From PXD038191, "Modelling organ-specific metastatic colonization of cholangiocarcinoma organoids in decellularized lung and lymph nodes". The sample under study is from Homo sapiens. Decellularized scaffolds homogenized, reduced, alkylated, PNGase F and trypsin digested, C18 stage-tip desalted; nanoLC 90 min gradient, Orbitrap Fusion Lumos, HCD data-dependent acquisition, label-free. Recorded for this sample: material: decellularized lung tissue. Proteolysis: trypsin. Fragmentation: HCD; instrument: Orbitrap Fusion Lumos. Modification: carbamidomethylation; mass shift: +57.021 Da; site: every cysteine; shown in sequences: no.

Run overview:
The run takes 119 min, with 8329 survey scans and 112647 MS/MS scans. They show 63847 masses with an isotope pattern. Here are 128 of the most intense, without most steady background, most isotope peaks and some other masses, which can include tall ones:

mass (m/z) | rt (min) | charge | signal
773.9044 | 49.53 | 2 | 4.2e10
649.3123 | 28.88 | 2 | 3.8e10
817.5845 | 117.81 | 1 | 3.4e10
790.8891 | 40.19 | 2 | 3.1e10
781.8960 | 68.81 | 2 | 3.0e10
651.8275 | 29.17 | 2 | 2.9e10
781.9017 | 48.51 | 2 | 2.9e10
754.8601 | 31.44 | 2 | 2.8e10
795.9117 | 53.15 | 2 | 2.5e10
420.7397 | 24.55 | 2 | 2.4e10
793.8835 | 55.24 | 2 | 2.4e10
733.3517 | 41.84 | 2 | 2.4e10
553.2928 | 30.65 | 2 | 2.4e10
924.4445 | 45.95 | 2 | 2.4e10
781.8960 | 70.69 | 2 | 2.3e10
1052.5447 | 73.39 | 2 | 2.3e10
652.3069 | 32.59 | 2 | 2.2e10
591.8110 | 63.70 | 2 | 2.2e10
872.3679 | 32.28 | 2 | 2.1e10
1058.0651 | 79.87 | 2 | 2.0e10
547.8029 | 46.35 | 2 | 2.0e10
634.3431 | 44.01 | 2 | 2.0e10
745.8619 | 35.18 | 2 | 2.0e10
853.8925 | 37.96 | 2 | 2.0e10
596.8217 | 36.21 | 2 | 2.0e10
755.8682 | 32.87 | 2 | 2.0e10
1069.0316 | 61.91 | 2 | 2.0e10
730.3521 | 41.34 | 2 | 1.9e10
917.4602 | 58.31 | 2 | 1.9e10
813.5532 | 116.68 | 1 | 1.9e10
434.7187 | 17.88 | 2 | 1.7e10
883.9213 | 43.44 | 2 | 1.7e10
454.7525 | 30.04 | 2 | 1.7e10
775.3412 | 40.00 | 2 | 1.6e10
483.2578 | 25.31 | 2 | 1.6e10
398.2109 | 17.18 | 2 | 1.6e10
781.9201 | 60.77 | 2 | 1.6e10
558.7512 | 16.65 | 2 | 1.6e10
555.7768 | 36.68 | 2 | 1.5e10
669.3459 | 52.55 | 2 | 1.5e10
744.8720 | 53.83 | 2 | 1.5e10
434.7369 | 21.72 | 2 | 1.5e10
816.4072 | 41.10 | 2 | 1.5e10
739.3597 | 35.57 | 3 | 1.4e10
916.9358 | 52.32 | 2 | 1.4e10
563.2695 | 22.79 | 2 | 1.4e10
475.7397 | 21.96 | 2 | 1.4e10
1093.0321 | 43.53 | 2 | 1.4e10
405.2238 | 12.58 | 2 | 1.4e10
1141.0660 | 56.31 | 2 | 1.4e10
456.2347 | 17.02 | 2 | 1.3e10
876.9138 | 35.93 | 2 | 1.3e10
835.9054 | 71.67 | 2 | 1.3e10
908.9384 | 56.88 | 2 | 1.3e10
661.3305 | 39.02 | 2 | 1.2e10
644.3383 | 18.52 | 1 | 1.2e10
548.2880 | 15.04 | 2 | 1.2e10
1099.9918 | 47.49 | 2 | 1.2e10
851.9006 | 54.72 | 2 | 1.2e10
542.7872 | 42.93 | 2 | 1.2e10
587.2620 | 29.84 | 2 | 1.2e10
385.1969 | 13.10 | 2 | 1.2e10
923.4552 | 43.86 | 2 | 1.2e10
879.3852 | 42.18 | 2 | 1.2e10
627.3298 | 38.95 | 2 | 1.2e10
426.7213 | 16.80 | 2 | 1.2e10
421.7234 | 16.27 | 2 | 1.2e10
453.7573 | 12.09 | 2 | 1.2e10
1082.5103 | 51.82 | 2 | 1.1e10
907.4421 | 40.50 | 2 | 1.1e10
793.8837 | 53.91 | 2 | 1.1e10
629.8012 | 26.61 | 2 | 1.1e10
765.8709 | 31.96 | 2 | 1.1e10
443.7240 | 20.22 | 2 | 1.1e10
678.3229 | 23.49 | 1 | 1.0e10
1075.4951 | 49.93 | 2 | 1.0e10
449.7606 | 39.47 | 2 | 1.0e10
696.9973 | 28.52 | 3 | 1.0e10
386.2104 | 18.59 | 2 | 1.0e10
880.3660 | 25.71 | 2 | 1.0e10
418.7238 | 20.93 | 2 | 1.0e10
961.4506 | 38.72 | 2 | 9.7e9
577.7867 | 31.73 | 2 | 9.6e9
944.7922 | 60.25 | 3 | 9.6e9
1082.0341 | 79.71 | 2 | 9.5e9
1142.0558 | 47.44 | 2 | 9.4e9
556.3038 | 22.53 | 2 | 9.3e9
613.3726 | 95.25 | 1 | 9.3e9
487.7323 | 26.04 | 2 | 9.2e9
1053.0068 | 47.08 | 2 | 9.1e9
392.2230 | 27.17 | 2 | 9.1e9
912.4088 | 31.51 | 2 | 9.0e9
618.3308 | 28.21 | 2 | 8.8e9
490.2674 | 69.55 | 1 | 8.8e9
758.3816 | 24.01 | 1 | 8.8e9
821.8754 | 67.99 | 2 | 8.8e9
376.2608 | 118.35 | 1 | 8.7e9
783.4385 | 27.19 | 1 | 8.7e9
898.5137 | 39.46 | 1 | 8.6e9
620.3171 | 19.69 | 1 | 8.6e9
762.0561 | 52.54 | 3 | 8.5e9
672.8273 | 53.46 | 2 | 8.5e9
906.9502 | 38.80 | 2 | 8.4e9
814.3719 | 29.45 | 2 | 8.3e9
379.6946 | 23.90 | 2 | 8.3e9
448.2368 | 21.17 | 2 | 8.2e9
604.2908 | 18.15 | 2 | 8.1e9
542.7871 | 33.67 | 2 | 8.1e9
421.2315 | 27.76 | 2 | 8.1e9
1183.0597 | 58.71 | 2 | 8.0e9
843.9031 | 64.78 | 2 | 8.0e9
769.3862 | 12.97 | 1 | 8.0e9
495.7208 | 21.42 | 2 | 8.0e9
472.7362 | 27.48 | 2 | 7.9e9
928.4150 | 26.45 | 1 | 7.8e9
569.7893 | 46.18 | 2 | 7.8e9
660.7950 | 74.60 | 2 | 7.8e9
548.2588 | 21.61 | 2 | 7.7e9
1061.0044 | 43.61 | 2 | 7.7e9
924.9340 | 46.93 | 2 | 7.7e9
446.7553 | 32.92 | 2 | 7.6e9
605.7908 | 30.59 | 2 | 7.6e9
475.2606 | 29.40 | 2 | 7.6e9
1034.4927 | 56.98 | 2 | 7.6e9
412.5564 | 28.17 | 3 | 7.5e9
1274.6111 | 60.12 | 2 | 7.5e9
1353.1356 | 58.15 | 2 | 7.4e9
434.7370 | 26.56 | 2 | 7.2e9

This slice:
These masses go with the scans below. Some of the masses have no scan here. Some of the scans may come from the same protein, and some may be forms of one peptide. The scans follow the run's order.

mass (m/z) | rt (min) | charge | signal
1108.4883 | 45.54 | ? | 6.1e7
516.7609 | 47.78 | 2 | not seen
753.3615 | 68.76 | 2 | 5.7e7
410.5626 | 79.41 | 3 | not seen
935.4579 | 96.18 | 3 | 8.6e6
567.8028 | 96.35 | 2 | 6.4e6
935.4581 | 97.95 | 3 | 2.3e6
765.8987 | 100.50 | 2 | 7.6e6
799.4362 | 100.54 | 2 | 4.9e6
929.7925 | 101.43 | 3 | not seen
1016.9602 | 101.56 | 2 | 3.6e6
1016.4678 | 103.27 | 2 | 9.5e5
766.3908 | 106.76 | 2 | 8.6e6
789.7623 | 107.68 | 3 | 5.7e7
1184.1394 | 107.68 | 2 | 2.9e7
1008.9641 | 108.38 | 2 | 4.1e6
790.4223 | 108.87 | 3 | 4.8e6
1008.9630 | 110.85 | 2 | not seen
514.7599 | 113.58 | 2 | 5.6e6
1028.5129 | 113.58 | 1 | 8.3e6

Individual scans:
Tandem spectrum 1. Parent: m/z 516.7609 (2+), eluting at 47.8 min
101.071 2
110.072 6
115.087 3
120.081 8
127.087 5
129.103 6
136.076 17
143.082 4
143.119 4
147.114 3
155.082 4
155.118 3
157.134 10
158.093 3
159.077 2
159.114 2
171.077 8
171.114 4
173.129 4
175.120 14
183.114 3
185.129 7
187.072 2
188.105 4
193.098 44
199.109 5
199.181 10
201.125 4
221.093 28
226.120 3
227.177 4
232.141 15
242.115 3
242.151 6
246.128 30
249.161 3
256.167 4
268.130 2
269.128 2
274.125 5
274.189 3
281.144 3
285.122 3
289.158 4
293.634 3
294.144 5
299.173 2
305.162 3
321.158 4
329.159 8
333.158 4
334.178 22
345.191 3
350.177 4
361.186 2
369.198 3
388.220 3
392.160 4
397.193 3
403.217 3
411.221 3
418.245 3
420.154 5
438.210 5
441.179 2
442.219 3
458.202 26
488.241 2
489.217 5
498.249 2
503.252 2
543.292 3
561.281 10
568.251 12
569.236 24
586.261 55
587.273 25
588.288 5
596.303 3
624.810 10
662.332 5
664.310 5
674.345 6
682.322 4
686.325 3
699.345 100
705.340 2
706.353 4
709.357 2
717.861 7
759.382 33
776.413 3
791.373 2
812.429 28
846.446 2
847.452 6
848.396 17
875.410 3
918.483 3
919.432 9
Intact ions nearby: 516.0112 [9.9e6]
Call: IAGGFPEAN(+0.98)R
Conf.: fairly confident, 85%
Marked peaks:
848.40  y8
175.12  y1
157.13  a2
919.43  y9
120.08  imm. F
185.13  b2
242.15  b3
294.14  y5^2
158.09  y1-17
543.29  b6
299.17  b4
791.37  y7
361.19  y3

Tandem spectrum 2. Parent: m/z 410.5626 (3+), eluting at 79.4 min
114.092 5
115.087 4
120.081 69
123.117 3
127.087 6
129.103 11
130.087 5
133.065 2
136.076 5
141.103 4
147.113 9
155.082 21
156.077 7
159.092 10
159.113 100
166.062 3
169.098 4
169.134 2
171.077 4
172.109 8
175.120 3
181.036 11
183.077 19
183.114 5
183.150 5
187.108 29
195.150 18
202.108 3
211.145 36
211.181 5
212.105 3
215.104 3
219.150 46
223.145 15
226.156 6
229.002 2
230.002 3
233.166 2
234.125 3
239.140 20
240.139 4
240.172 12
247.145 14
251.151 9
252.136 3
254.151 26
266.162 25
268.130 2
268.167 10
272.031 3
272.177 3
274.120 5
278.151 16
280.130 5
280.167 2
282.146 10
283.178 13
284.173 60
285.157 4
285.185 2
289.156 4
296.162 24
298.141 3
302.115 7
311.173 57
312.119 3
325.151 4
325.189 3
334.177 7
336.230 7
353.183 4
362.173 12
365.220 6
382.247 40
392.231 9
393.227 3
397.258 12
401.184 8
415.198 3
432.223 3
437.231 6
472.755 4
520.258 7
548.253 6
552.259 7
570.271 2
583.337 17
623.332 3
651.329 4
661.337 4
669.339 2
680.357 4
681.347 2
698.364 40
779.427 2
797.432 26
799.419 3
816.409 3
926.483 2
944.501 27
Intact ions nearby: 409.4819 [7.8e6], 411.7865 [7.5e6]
Call: VSVFVDWIHK
Conf.: confident, 99%
Marked peaks:
159.11  a2
120.08  imm. F
284.17  y2
698.36  y5
187.11  b2
944.50  y7
797.43  y6
266.16  y2-18
583.34  y4
397.26  y3
362.17  internal FVD
129.10  y1-18
159.09  imm. W
268.17  b3-18
147.11  y1
401.18  internal VDW
552.26  internal DWIH
334.18  internal SVF
437.23  internal WIH
548.25  internal FVDW
130.09  y1-17
472.76  y7^2
680.36  y5-18
169.10  b2-18
415.20  internal DWI
926.48  y7-18
779.43  y6-18

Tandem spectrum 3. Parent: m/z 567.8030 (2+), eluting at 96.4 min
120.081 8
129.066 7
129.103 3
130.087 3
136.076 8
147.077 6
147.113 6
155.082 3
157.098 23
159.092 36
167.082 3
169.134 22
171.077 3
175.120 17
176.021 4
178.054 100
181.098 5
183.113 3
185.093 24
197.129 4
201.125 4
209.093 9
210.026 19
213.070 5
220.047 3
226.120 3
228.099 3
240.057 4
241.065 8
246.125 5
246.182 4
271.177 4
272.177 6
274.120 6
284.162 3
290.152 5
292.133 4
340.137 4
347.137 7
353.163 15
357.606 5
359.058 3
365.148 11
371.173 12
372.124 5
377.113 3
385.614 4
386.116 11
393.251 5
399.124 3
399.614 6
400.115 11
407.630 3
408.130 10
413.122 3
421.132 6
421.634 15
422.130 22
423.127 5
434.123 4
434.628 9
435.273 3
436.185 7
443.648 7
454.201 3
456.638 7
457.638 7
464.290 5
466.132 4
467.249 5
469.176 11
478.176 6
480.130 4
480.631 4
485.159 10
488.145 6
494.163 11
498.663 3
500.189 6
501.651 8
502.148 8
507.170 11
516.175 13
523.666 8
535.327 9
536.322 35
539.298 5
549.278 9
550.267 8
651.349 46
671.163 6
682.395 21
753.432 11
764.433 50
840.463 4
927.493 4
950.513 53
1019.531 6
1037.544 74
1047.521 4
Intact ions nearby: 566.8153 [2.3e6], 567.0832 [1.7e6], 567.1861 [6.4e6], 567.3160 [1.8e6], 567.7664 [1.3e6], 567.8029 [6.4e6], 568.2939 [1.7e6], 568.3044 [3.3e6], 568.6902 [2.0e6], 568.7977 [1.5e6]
Call: PSWIDTFIR
Conf.: confident, 99%
Marked peaks:
1037.54  y8
950.51  y7
764.43  y6
651.35  y5
159.09  imm. W
536.32  y4
185.09  b2
157.10  a2
175.12  y1
353.16  b3-18
371.17  b3
120.08  imm. F
1019.53  y8-18
467.25  y7-17^2
271.18  y2-17
435.27  y3
167.08  b2-18

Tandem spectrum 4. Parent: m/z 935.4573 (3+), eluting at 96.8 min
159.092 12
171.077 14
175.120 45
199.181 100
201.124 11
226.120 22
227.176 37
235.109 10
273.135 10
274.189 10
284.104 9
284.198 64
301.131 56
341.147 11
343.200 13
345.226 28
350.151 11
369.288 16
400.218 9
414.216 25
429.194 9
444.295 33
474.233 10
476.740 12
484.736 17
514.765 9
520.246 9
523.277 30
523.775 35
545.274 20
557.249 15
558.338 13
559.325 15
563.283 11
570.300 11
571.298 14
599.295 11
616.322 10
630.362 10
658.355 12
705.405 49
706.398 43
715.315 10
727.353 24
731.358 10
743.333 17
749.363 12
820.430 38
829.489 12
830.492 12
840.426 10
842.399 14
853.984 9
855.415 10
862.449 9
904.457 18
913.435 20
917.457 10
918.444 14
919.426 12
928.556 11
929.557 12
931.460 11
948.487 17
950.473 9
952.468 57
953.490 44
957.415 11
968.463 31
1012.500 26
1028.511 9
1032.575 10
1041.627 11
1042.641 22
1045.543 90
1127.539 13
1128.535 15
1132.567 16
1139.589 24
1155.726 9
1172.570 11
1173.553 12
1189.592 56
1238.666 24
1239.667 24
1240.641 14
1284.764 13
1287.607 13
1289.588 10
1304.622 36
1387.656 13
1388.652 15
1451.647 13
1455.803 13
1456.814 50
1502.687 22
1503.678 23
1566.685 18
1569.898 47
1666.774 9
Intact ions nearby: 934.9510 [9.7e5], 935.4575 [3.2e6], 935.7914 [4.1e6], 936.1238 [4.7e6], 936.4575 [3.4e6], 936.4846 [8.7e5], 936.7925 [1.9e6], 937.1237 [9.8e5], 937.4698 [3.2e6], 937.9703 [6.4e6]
Call: IIGIFSGHQWVDM(+15.99)N(+0.98)GSPQDFNVAVR
Conf.: confident, 99%
Marked peaks:
199.18  a2
1045.54  y9
284.20  b3
1189.59  y11
705.41  y6
175.12  y1
820.43  y7
227.18  b2
1304.62  y12
523.78  y9^2 isotope
444.30  y4
523.28  y9^2
345.23  y3
414.22  internal QWV
1139.59  b10
1239.67  b11 isotope
1238.67  b11
1503.68  y14-64 isotope
1502.69  y14-64
226.12  internal PQ
1566.69  y14
948.49  y8
1132.57  y10
1388.65  y13-64 isotope
1387.66  y13-64
1451.65  y13
1287.61  y12-17
558.34  y5
159.09  imm. W
570.30  b10^2
1172.57  y11-17
341.15  internal PQD
931.46  y8-17
274.19  y2
1289.59  y23^2
235.11  internal FS
1028.51  y9-17
514.77  y9-17^2

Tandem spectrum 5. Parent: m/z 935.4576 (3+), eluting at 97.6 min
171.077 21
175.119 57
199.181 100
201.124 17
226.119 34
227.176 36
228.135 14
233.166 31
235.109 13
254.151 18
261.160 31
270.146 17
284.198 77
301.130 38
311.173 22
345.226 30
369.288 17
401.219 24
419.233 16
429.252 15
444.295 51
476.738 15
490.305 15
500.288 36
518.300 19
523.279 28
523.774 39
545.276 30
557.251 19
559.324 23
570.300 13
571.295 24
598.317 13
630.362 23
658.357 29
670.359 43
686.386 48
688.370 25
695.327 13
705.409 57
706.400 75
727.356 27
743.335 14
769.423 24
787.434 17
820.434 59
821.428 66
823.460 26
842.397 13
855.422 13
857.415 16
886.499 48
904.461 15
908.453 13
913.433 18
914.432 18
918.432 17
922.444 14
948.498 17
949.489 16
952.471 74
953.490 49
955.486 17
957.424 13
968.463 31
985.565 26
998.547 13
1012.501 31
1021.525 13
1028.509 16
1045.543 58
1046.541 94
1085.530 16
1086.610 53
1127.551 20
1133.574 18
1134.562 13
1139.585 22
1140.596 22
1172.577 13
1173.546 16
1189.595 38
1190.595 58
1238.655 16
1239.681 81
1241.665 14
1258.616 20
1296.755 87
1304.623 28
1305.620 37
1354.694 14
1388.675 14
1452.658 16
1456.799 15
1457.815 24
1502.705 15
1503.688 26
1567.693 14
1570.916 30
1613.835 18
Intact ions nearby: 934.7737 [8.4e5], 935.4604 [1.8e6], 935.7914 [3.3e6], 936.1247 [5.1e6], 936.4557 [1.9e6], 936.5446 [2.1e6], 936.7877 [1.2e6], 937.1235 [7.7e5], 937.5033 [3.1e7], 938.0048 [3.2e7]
The same precursor as scan 4. Recurring here: that scan's y4, y6, y7, y8, y9, y9^2, y11 and y12.
Call: IIGIFSGHQWVDM(+15.99)N(+0.98)GSPQDFNVAVR
Conf.: leaning, 75%
Alternatives: IIGIFSGHQWVDM(+15.99)NGSPQDFN(+0.98)VAVR, doubtful, 15%
The site of the modification is ambiguous.
Marked peaks, taking the likeliest candidate:
199.18  a2
284.20  b3
820.43  y7
1045.54  y9
175.12  y1
705.41  y6
444.30  y4
1189.60  y11
1305.62  y12 isotope
227.18  b2
345.23  y3
523.28  y9^2
1304.62  y12
688.37  y6-17
1140.60  b10 isotope
1139.59  b10
948.50  y8
1238.66  b11
1028.51  y9-17
570.30  b10^2
1172.58  y11-17

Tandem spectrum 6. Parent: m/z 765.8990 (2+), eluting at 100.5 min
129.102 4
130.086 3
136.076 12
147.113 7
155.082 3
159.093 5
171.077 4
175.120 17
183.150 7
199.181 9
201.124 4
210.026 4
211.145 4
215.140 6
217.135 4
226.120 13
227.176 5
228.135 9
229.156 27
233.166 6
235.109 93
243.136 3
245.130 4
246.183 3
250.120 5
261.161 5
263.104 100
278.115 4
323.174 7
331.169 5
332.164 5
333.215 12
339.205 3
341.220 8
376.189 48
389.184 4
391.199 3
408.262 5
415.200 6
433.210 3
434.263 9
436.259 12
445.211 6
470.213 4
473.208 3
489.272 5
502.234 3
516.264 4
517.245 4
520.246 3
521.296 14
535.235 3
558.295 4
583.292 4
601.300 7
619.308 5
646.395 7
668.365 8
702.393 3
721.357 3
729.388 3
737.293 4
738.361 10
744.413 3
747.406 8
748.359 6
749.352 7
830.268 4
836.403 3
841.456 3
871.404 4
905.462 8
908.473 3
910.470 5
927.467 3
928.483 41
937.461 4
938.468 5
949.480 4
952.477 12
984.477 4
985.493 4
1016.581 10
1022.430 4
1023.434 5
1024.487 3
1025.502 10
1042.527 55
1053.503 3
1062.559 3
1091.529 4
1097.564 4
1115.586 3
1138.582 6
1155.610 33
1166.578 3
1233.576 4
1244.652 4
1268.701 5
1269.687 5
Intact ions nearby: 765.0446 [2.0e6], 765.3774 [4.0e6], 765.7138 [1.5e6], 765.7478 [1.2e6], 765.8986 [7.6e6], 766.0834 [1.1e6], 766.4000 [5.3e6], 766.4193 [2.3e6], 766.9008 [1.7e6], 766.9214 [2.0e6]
Call: DFLLNYPFSTSVK
Conf.: confident, 99%
Marked peaks:
263.10  b2
235.11  a2
1042.53  y9
376.19  b3
928.48  y8
1155.61  y10
229.16  y2-17
521.30  y5
136.08  imm. Y
333.22  y3
1025.50  y9-17
199.18  internal LL-28
228.14  internal LN
434.26  y4
668.37  y6
747.41  y7-18
341.22  internal LLN
749.35  b6-17
147.11  y1
1138.58  y10-17
233.17  internal FL-28
1268.70  y11
261.16  internal FL
910.47  y8-18
489.27  b4
332.16  internal PFS
227.18  internal LL
250.12  internal NY-28
619.31  internal PFSTSV
217.14  internal PF-28
245.13  internal PF
129.10  y1-18
278.12  internal NY
433.21  internal PFST
391.20  internal LNY
130.09  y1-17
246.18  y2
520.25  internal PFSTS

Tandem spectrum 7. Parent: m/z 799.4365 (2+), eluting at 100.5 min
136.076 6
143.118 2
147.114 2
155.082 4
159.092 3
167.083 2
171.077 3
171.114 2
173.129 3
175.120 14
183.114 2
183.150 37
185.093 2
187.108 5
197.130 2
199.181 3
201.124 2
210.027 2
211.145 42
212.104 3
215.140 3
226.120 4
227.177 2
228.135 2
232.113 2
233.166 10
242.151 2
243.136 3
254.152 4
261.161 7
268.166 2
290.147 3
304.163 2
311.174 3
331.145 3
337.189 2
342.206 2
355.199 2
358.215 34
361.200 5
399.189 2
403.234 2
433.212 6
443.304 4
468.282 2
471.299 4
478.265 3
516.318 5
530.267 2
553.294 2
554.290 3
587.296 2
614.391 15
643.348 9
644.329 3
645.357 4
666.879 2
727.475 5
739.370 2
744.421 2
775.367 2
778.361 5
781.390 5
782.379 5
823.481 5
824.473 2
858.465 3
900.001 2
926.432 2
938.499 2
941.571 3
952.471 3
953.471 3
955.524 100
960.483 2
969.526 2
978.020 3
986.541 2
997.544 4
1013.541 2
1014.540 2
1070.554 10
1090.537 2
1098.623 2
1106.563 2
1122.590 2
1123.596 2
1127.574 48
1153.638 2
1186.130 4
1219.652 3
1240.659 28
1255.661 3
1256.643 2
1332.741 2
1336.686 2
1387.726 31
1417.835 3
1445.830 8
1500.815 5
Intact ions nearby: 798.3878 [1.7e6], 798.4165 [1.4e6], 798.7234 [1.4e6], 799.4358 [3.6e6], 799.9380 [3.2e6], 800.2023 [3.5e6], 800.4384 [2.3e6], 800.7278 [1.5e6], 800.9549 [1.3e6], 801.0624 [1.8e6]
Call: PLFLGDPNVELLDR
Conf.: confident, 99%
Marked peaks:
955.52  y8
1127.57  y10
211.15  b2
183.15  a2
358.22  b3
1387.73  y12
1240.66  y11
175.12  y1
1070.55  y9
233.17  internal LF-28
643.35  b6
261.16  internal LF
433.21  internal FLGD
1500.82  y13
516.32  y4
443.30  a4
645.36  y5
471.30  b4
199.18  internal LL-28
243.14  internal EL
858.47  y7
215.14  internal EL-28
478.27  y8^2
311.17  internal PNV
212.10  internal PN
290.15  y2
938.50  y8-17
227.18  internal LL
342.21  internal VEL
744.42  y6
403.23  y3
171.11  internal LG
143.12  internal LG-28

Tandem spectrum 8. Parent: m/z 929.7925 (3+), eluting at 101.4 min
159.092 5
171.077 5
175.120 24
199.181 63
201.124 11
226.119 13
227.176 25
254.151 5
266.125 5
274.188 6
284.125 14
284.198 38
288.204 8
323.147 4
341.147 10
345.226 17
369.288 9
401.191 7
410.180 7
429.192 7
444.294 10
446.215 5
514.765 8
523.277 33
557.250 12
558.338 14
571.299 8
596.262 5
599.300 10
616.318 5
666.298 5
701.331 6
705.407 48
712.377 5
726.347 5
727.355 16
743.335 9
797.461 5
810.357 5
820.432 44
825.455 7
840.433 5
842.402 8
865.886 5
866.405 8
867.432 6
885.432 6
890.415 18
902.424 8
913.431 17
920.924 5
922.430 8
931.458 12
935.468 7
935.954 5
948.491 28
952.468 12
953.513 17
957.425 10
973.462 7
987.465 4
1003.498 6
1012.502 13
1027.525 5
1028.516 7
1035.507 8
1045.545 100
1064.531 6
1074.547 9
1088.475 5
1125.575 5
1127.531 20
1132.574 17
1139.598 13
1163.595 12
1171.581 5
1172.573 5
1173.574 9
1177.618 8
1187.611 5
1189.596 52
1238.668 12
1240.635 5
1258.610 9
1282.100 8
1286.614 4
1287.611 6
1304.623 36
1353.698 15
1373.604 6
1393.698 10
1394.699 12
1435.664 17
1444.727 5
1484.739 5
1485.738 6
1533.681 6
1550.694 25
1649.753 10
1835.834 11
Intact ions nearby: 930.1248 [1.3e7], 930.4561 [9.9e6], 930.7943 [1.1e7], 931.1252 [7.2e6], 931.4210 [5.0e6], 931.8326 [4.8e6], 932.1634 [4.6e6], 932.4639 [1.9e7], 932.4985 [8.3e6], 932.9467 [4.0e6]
Relative to scan 4, this peptide measures about 16.99 Da lighter. Recurring here: that scan's y5, y6, y7, y8, y9, y9^2, y10 and y11.
Call: IIGIFSGHQWVDMNGSPQDFNVAVR
Conf.: fairly confident, 90%
Marked peaks:
1045.55  y9
199.18  a2
1189.60  y11
705.41  y6
820.43  y7
284.20  b3
523.28  y9^2
948.49  y8
227.18  b2
175.12  y1
345.23  y3
953.51  b9
1132.57  y10
1353.70  b12
558.34  y5
226.12  internal PQ
1139.60  b10
931.46  y8-17
1238.67  b11
341.15  internal PQD
444.29  y4
514.77  y9-17^2
429.19  internal FSGH
410.18  internal SGHQ
1028.52  y9-17
825.46  b8
1287.61  y12-17 isotope
701.33  internal PQDFNV
1485.74  b13 isotope
274.19  y2
266.13  internal HQ
1027.53  y9-18
1484.74  b13
1172.57  y11-17
1171.58  y11-18
159.09  imm. W
323.15  internal GHQ
1286.61  y12-17

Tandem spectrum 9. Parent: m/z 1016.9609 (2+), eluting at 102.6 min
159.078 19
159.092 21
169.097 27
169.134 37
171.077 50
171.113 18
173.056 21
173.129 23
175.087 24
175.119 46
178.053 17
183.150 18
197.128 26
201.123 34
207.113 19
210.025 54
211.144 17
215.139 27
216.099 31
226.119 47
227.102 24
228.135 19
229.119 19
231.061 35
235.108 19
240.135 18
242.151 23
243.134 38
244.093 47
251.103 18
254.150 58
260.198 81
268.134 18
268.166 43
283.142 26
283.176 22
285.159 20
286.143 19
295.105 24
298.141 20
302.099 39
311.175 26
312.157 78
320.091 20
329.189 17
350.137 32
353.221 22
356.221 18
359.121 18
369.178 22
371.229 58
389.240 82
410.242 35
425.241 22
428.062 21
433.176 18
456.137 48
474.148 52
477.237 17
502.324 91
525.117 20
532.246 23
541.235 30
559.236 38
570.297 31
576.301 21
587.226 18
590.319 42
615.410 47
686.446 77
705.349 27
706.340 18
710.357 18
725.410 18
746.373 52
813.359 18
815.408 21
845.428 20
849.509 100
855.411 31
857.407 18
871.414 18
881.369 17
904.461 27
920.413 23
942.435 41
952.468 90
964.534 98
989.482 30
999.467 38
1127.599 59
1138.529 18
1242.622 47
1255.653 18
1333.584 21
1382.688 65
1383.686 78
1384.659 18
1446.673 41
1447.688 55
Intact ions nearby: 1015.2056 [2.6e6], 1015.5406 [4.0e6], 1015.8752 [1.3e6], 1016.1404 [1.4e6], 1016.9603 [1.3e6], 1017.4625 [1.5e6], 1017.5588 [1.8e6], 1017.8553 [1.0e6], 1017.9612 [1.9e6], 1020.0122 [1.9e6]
Call: GN(+0.98)AN(+0.98)DIGM(+15.99)DYDYALLELK
Conf.: confident, 98%
Marked peaks:
849.51  y7
964.53  y8
502.32  y4
389.24  y3
260.20  y2
1383.69  y12-64 isotope
686.45  y6
1382.69  y12-64
1127.60  y9
371.23  y3-18
1447.69  y12 isotope
474.15  b5
456.14  b5-18
244.09  b3
615.41  y5
1242.62  y10
1446.67  y12
302.10  internal N(+0.98)AN(+0.98)
559.24  a6
350.14  internal DYA
216.10  a3
173.06  b2
320.09  internal GM(+15.99)D
286.14  internal DIG
433.18  internal DIGM(+15.99)
356.22  internal LLE
359.12  b4
587.23  b6

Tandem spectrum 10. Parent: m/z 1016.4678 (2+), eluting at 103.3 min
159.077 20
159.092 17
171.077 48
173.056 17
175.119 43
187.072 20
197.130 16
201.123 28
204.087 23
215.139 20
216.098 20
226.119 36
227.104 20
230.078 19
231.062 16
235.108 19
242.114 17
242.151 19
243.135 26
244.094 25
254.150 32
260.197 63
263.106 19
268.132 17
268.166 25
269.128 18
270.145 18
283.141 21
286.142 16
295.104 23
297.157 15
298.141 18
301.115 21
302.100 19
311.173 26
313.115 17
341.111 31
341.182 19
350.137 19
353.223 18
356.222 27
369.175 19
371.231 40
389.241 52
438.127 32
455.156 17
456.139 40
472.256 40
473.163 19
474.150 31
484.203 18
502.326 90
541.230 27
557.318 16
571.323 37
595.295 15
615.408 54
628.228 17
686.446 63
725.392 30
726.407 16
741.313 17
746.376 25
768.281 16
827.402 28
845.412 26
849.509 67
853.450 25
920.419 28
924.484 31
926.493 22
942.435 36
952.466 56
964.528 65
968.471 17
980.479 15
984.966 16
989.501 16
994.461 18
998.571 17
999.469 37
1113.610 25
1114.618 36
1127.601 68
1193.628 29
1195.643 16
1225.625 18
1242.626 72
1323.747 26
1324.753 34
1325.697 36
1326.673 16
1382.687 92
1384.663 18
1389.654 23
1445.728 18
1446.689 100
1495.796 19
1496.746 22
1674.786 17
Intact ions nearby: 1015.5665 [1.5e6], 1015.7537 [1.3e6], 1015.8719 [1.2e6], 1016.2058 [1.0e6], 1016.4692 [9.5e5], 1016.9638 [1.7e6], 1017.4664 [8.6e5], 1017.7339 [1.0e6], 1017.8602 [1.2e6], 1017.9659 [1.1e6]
Relative to scan 9, the neutral mass is about 0.99 Da lighter. Shared peaks include that scan's y4, y5, y6, y7, y8, y9, y10 and y12. Shifted by that mass: that scan's b5 to 473.16.
Call: GN(+0.98)ANDIGM(+15.99)DYDYALLELK
Conf.: confident, 98%
Marked peaks:
1446.69  y12
1382.69  y12-64
502.33  y4
1242.63  y10
1127.60  y9
849.51  y7
964.53  y8
686.45  y6
260.20  y2
615.41  y5
389.24  y3
456.14  b5-17
371.23  y3-18
341.11  b4-17
244.09  b3
1389.65  y11
301.12  internal N(+0.98)AN
216.10  a3
473.16  b5
350.14  internal DYA
1674.79  y14
173.06  b2
455.16  b5-18
286.14  internal DIG

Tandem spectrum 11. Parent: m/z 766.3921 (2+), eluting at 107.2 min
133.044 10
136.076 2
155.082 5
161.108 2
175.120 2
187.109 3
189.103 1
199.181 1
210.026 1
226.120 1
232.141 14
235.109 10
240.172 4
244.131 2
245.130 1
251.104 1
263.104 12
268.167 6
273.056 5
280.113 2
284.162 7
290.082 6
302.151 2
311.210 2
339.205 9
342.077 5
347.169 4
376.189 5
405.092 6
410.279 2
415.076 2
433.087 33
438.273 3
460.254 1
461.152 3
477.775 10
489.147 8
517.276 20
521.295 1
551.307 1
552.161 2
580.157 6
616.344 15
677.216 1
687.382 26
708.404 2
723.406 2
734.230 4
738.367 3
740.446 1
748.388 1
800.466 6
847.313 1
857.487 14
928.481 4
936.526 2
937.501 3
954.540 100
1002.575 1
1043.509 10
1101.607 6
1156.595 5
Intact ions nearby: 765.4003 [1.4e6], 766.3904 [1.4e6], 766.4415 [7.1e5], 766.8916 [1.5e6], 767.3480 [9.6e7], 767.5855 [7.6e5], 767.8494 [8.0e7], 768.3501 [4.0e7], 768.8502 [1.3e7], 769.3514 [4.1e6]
Relative to scan 6, the neutral mass is about 0.99 Da heavier. Shared peaks include that scan's b2, b3, y5 and y8. Shifted by that mass: that scan's y9 to 1043.51, y10 to 1156.60.
Call: DFLLN(+0.98)YPFSTSVK
Conf.: leaning, 70%
Marked peaks:
263.10  b2
235.11  a2
1043.51  y9
376.19  b3
1156.60  y10
928.48  y8
136.08  imm. Y
521.30  y5
748.39  y7-17

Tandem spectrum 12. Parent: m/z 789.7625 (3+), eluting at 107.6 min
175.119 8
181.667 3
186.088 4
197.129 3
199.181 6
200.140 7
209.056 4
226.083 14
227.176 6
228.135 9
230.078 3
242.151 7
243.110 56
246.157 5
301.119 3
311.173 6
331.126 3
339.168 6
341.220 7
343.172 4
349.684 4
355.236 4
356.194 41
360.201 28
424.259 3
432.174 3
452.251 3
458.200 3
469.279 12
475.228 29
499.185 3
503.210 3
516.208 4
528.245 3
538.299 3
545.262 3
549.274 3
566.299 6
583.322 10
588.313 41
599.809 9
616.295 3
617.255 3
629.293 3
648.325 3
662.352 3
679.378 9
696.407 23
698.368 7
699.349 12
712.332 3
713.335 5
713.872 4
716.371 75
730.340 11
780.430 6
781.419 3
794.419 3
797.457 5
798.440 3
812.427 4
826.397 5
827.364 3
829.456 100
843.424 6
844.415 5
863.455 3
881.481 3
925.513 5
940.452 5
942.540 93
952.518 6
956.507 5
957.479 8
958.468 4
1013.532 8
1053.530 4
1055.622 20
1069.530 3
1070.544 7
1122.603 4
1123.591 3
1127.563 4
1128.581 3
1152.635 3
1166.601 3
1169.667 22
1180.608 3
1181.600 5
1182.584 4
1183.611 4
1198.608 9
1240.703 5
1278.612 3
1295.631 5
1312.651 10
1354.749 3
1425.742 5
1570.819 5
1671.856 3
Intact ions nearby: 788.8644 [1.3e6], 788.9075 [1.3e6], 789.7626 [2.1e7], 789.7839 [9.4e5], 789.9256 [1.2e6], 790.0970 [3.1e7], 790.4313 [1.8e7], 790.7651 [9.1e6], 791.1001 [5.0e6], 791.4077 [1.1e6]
Call: NQILNLTTDNANILLQIDNAR
Conf.: confident, 99%
Marked peaks:
829.46  y7
942.54  y8
716.37  y6
243.11  b2
588.31  y5
356.19  b3
475.23  y4
360.20  y3
696.41  b6
1169.67  y10
1055.62  y9
226.08  b2-17
699.35  y6-17
469.28  b4
1312.65  b12
583.32  b5
1198.61  b11
228.14  internal LN
679.38  b6-17
1013.53  b9
175.12  y1
698.37  y6-18
242.15  internal QI
341.22  internal ILN
200.14  internal LN-28
780.43  b7-17
227.18  internal IL
199.18  internal IL-28
339.17  b3-17
566.30  b5-17
1240.70  y11
246.16  y2
1425.74  b13
1295.63  b12-17
797.46  b7
925.51  y8-17
1570.82  y14
349.68  y6-18^2
812.43  y7-17
343.17  y3-17
355.24  internal QIL
186.09  internal NA
1127.56  b10
458.20  y4-17
452.25  b4-17
331.13  internal TDN
230.08  internal DN
1152.64  y10-17
432.17  internal TTDN
1354.75  y12
881.48  b8-17
1180.61  b11-18

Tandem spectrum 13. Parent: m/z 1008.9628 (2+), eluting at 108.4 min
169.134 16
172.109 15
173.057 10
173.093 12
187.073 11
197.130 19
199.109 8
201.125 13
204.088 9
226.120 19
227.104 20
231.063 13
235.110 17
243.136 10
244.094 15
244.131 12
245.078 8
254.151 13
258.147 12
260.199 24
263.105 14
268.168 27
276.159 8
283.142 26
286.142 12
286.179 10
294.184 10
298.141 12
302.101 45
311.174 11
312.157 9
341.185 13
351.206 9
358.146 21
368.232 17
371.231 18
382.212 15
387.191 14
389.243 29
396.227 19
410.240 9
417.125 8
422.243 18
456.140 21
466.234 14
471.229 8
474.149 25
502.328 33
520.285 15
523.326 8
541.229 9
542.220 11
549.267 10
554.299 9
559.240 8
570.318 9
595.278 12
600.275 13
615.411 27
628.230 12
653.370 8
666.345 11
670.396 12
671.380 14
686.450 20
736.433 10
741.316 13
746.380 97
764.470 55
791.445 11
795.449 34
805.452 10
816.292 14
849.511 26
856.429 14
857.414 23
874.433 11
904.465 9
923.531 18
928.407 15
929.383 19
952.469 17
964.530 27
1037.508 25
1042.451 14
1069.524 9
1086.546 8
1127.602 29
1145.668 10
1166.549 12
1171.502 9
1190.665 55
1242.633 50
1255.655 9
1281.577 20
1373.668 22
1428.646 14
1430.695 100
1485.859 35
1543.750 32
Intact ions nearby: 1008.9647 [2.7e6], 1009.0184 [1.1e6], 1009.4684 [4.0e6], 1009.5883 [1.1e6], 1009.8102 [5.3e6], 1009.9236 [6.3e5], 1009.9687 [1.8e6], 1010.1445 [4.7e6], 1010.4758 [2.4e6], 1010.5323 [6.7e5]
Against scan 10, the neutral mass is about 15.01 Da lighter. Recurring here: that scan's y3, y4, y5, y6, y7, y8, y9 and y10.
Call: GN(+0.98)AN(+0.98)DIGMDYDYALLELK
Conf.: confident, 98%
Marked peaks:
1430.70  y12
1242.63  y10
302.10  internal N(+0.98)AN(+0.98)
502.33  y4
1127.60  y9
389.24  y3
964.53  y8
615.41  y5
849.51  y7
474.15  b5
260.20  y2
1373.67  y11
456.14  b5-18
686.45  y6
371.23  y3-18
244.09  b3
286.14  internal DIG
173.06  b2
417.13  internal N(+0.98)AN(+0.98)D

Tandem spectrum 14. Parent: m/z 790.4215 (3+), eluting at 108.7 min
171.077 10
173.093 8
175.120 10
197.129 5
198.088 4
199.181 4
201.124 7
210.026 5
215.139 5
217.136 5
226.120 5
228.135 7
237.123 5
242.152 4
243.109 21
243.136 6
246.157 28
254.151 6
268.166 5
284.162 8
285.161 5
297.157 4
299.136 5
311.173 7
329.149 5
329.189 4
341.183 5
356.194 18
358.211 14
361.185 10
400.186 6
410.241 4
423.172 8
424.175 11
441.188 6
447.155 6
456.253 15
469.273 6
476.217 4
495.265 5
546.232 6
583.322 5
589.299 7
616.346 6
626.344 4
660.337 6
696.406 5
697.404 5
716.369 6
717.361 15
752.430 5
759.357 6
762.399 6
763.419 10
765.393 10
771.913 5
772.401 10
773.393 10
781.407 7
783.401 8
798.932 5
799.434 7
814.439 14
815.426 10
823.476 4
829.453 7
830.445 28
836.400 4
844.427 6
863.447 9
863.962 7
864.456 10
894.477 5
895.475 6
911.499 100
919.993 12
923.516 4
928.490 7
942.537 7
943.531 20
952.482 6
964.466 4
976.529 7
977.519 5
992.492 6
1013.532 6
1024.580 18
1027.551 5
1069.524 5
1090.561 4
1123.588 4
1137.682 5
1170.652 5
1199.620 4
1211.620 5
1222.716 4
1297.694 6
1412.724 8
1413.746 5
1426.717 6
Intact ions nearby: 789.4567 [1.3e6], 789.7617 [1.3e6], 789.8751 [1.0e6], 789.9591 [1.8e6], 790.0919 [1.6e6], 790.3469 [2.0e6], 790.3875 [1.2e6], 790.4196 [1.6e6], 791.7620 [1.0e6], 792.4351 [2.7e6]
Call: NQILNLTTDNANILLQIDN(+0.98)AR as its M+1 isotope
Conf.: tentative, 60%
Alternatives: NQILNLTTDN(+0.98)ANILLQIDN(+0.98)AR, doubtful, 25%
The 1 Da shift has two readings: isotope or deamidation.
Marked peaks, taking the likeliest candidate:
246.16  y2
830.45  y7
243.11  b2
943.53  y8
356.19  b3
717.36  y6
361.19  y3
175.12  y1
589.30  y5
1013.53  b9
469.27  b4
1170.65  y10
697.40  b6 isotope
696.41  b6
583.32  b5
476.22  y4

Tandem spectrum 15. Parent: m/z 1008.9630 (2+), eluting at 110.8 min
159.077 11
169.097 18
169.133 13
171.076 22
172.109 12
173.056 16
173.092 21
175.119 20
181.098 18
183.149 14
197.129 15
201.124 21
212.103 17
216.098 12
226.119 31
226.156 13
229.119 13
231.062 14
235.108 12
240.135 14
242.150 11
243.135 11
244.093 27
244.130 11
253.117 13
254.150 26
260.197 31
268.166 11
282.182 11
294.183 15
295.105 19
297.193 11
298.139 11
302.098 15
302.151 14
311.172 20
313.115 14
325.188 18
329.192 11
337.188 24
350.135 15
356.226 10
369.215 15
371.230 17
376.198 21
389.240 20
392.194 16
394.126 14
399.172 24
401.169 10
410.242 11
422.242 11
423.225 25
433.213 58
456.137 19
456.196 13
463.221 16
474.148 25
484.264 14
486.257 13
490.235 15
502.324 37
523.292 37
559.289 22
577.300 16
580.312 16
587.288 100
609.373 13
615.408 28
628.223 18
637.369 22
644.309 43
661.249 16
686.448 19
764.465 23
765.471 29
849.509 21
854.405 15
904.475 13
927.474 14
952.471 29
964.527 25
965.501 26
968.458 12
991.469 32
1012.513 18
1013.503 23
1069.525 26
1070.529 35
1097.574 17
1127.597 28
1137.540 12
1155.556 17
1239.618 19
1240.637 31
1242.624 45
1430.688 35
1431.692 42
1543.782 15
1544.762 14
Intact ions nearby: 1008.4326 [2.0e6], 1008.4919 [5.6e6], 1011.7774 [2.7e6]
Same precursor as scan 13, but 2 min later. Recurring here: that scan's y4, y5, y6, y7, y8, y9, y10 and y12.
Call: GN(+0.98)AN(+0.98)DIGMDYDYALLELK
Conf.: confident, 98%
Marked peaks:
1242.62  y10
1431.69  y12 isotope
502.32  y4
1430.69  y12
260.20  y2
1127.60  y9
615.41  y5
244.09  b3
474.15  b5
964.53  y8
849.51  y7
389.24  y3
686.45  y6
456.14  b5-18
371.23  y3-18
463.22  internal DYAL
173.06  b2
302.10  internal N(+0.98)AN(+0.98)
350.14  internal DYA
1543.78  y13
394.13  internal DYD
302.15  internal IGM
216.10  a3
401.17  internal N(+0.98)DIG

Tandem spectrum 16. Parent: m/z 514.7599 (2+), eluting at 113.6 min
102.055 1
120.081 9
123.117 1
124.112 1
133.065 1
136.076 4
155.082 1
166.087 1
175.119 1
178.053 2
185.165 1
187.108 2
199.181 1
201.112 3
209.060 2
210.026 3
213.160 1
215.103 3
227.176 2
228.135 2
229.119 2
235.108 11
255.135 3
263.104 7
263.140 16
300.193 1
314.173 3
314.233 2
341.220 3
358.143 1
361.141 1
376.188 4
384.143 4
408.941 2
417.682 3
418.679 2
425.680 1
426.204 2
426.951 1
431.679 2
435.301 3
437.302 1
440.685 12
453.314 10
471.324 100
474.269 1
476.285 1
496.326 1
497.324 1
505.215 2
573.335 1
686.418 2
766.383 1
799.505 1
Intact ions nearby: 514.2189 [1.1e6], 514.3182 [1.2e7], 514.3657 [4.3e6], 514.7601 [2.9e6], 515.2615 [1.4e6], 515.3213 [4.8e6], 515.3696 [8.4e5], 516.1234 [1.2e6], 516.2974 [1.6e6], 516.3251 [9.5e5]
Against scan 6, the neutral mass is about 502.28 Da lighter. Recurring here: scan 6's b2 and b3. Shifted by that mass: scan 6's y6 to 166.09 (y1 here), y8 to 426.20 (y3 here).
Call: DFLLNYPF
Conf.: fairly confident, 95%
Marked peaks:
263.14  y2
235.11  a2
120.08  imm. F
263.10  b2
376.19  b3
136.08  imm. Y
341.22  internal LLN
426.20  y3
166.09  y1
766.38  b6

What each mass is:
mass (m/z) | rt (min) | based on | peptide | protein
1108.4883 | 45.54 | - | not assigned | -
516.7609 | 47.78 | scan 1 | IAGGFPEAN(+0.98)R | PCSK5
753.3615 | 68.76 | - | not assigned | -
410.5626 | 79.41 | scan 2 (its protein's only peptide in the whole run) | VSVFVDWIHK | MST1L (or a close relative) (rests on one peptide)
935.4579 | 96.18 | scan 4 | IIGIFSGHQWVDM(+15.99)N(+0.98)GSPQDFNVAVR | PRSS23
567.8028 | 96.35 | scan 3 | PSWIDTFIR | PLA1A
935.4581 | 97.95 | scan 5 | IIGIFSGHQWVDM(+15.99)N(+0.98)GSPQDFNVAVR (site uncertain) | PRSS23
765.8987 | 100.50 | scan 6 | DFLLNYPFSTSVK | PRSS23
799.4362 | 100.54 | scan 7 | PLFLGDPNVELLDR | HMCN1
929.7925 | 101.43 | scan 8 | IIGIFSGHQWVDMNGSPQDFNVAVR | PRSS23
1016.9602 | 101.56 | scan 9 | GN(+0.98)AN(+0.98)DIGM(+15.99)DYDYALLELK | PRSS23
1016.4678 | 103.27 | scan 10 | GN(+0.98)ANDIGM(+15.99)DYDYALLELK | PRSS23
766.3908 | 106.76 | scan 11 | DFLLN(+0.98)YPFSTSVK (uncertain) | PRSS23, if the peptide is right
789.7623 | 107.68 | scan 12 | NQILNLTTDNANILLQIDNAR | KRT10 (or a close relative), a contaminant
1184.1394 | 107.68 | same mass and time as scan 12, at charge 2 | NQILNLTTDNANILLQIDNAR | KRT10 (or a close relative), a contaminant
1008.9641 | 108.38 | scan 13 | GN(+0.98)AN(+0.98)DIGMDYDYALLELK | PRSS23
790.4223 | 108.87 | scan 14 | NQILNLTTDNANILLQIDN(+0.98)AR as its M+1 isotope (uncertain) | KRT10 (or a close relative), a contaminant
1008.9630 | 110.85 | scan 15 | GN(+0.98)AN(+0.98)DIGMDYDYALLELK | PRSS23
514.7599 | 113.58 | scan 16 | DFLLNYPF | PRSS23
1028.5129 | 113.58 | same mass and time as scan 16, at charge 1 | DFLLNYPF | PRSS23

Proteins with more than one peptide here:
- Scans 4, 5, 6, 8, 9, 10, 13, 15 and 16: 4 peptides of Serine protease 23 (PRSS23, O95084). These scans cover residues 143-155, 236-253 and 336-360 of its 383 residues. Scan 11 may belong here too.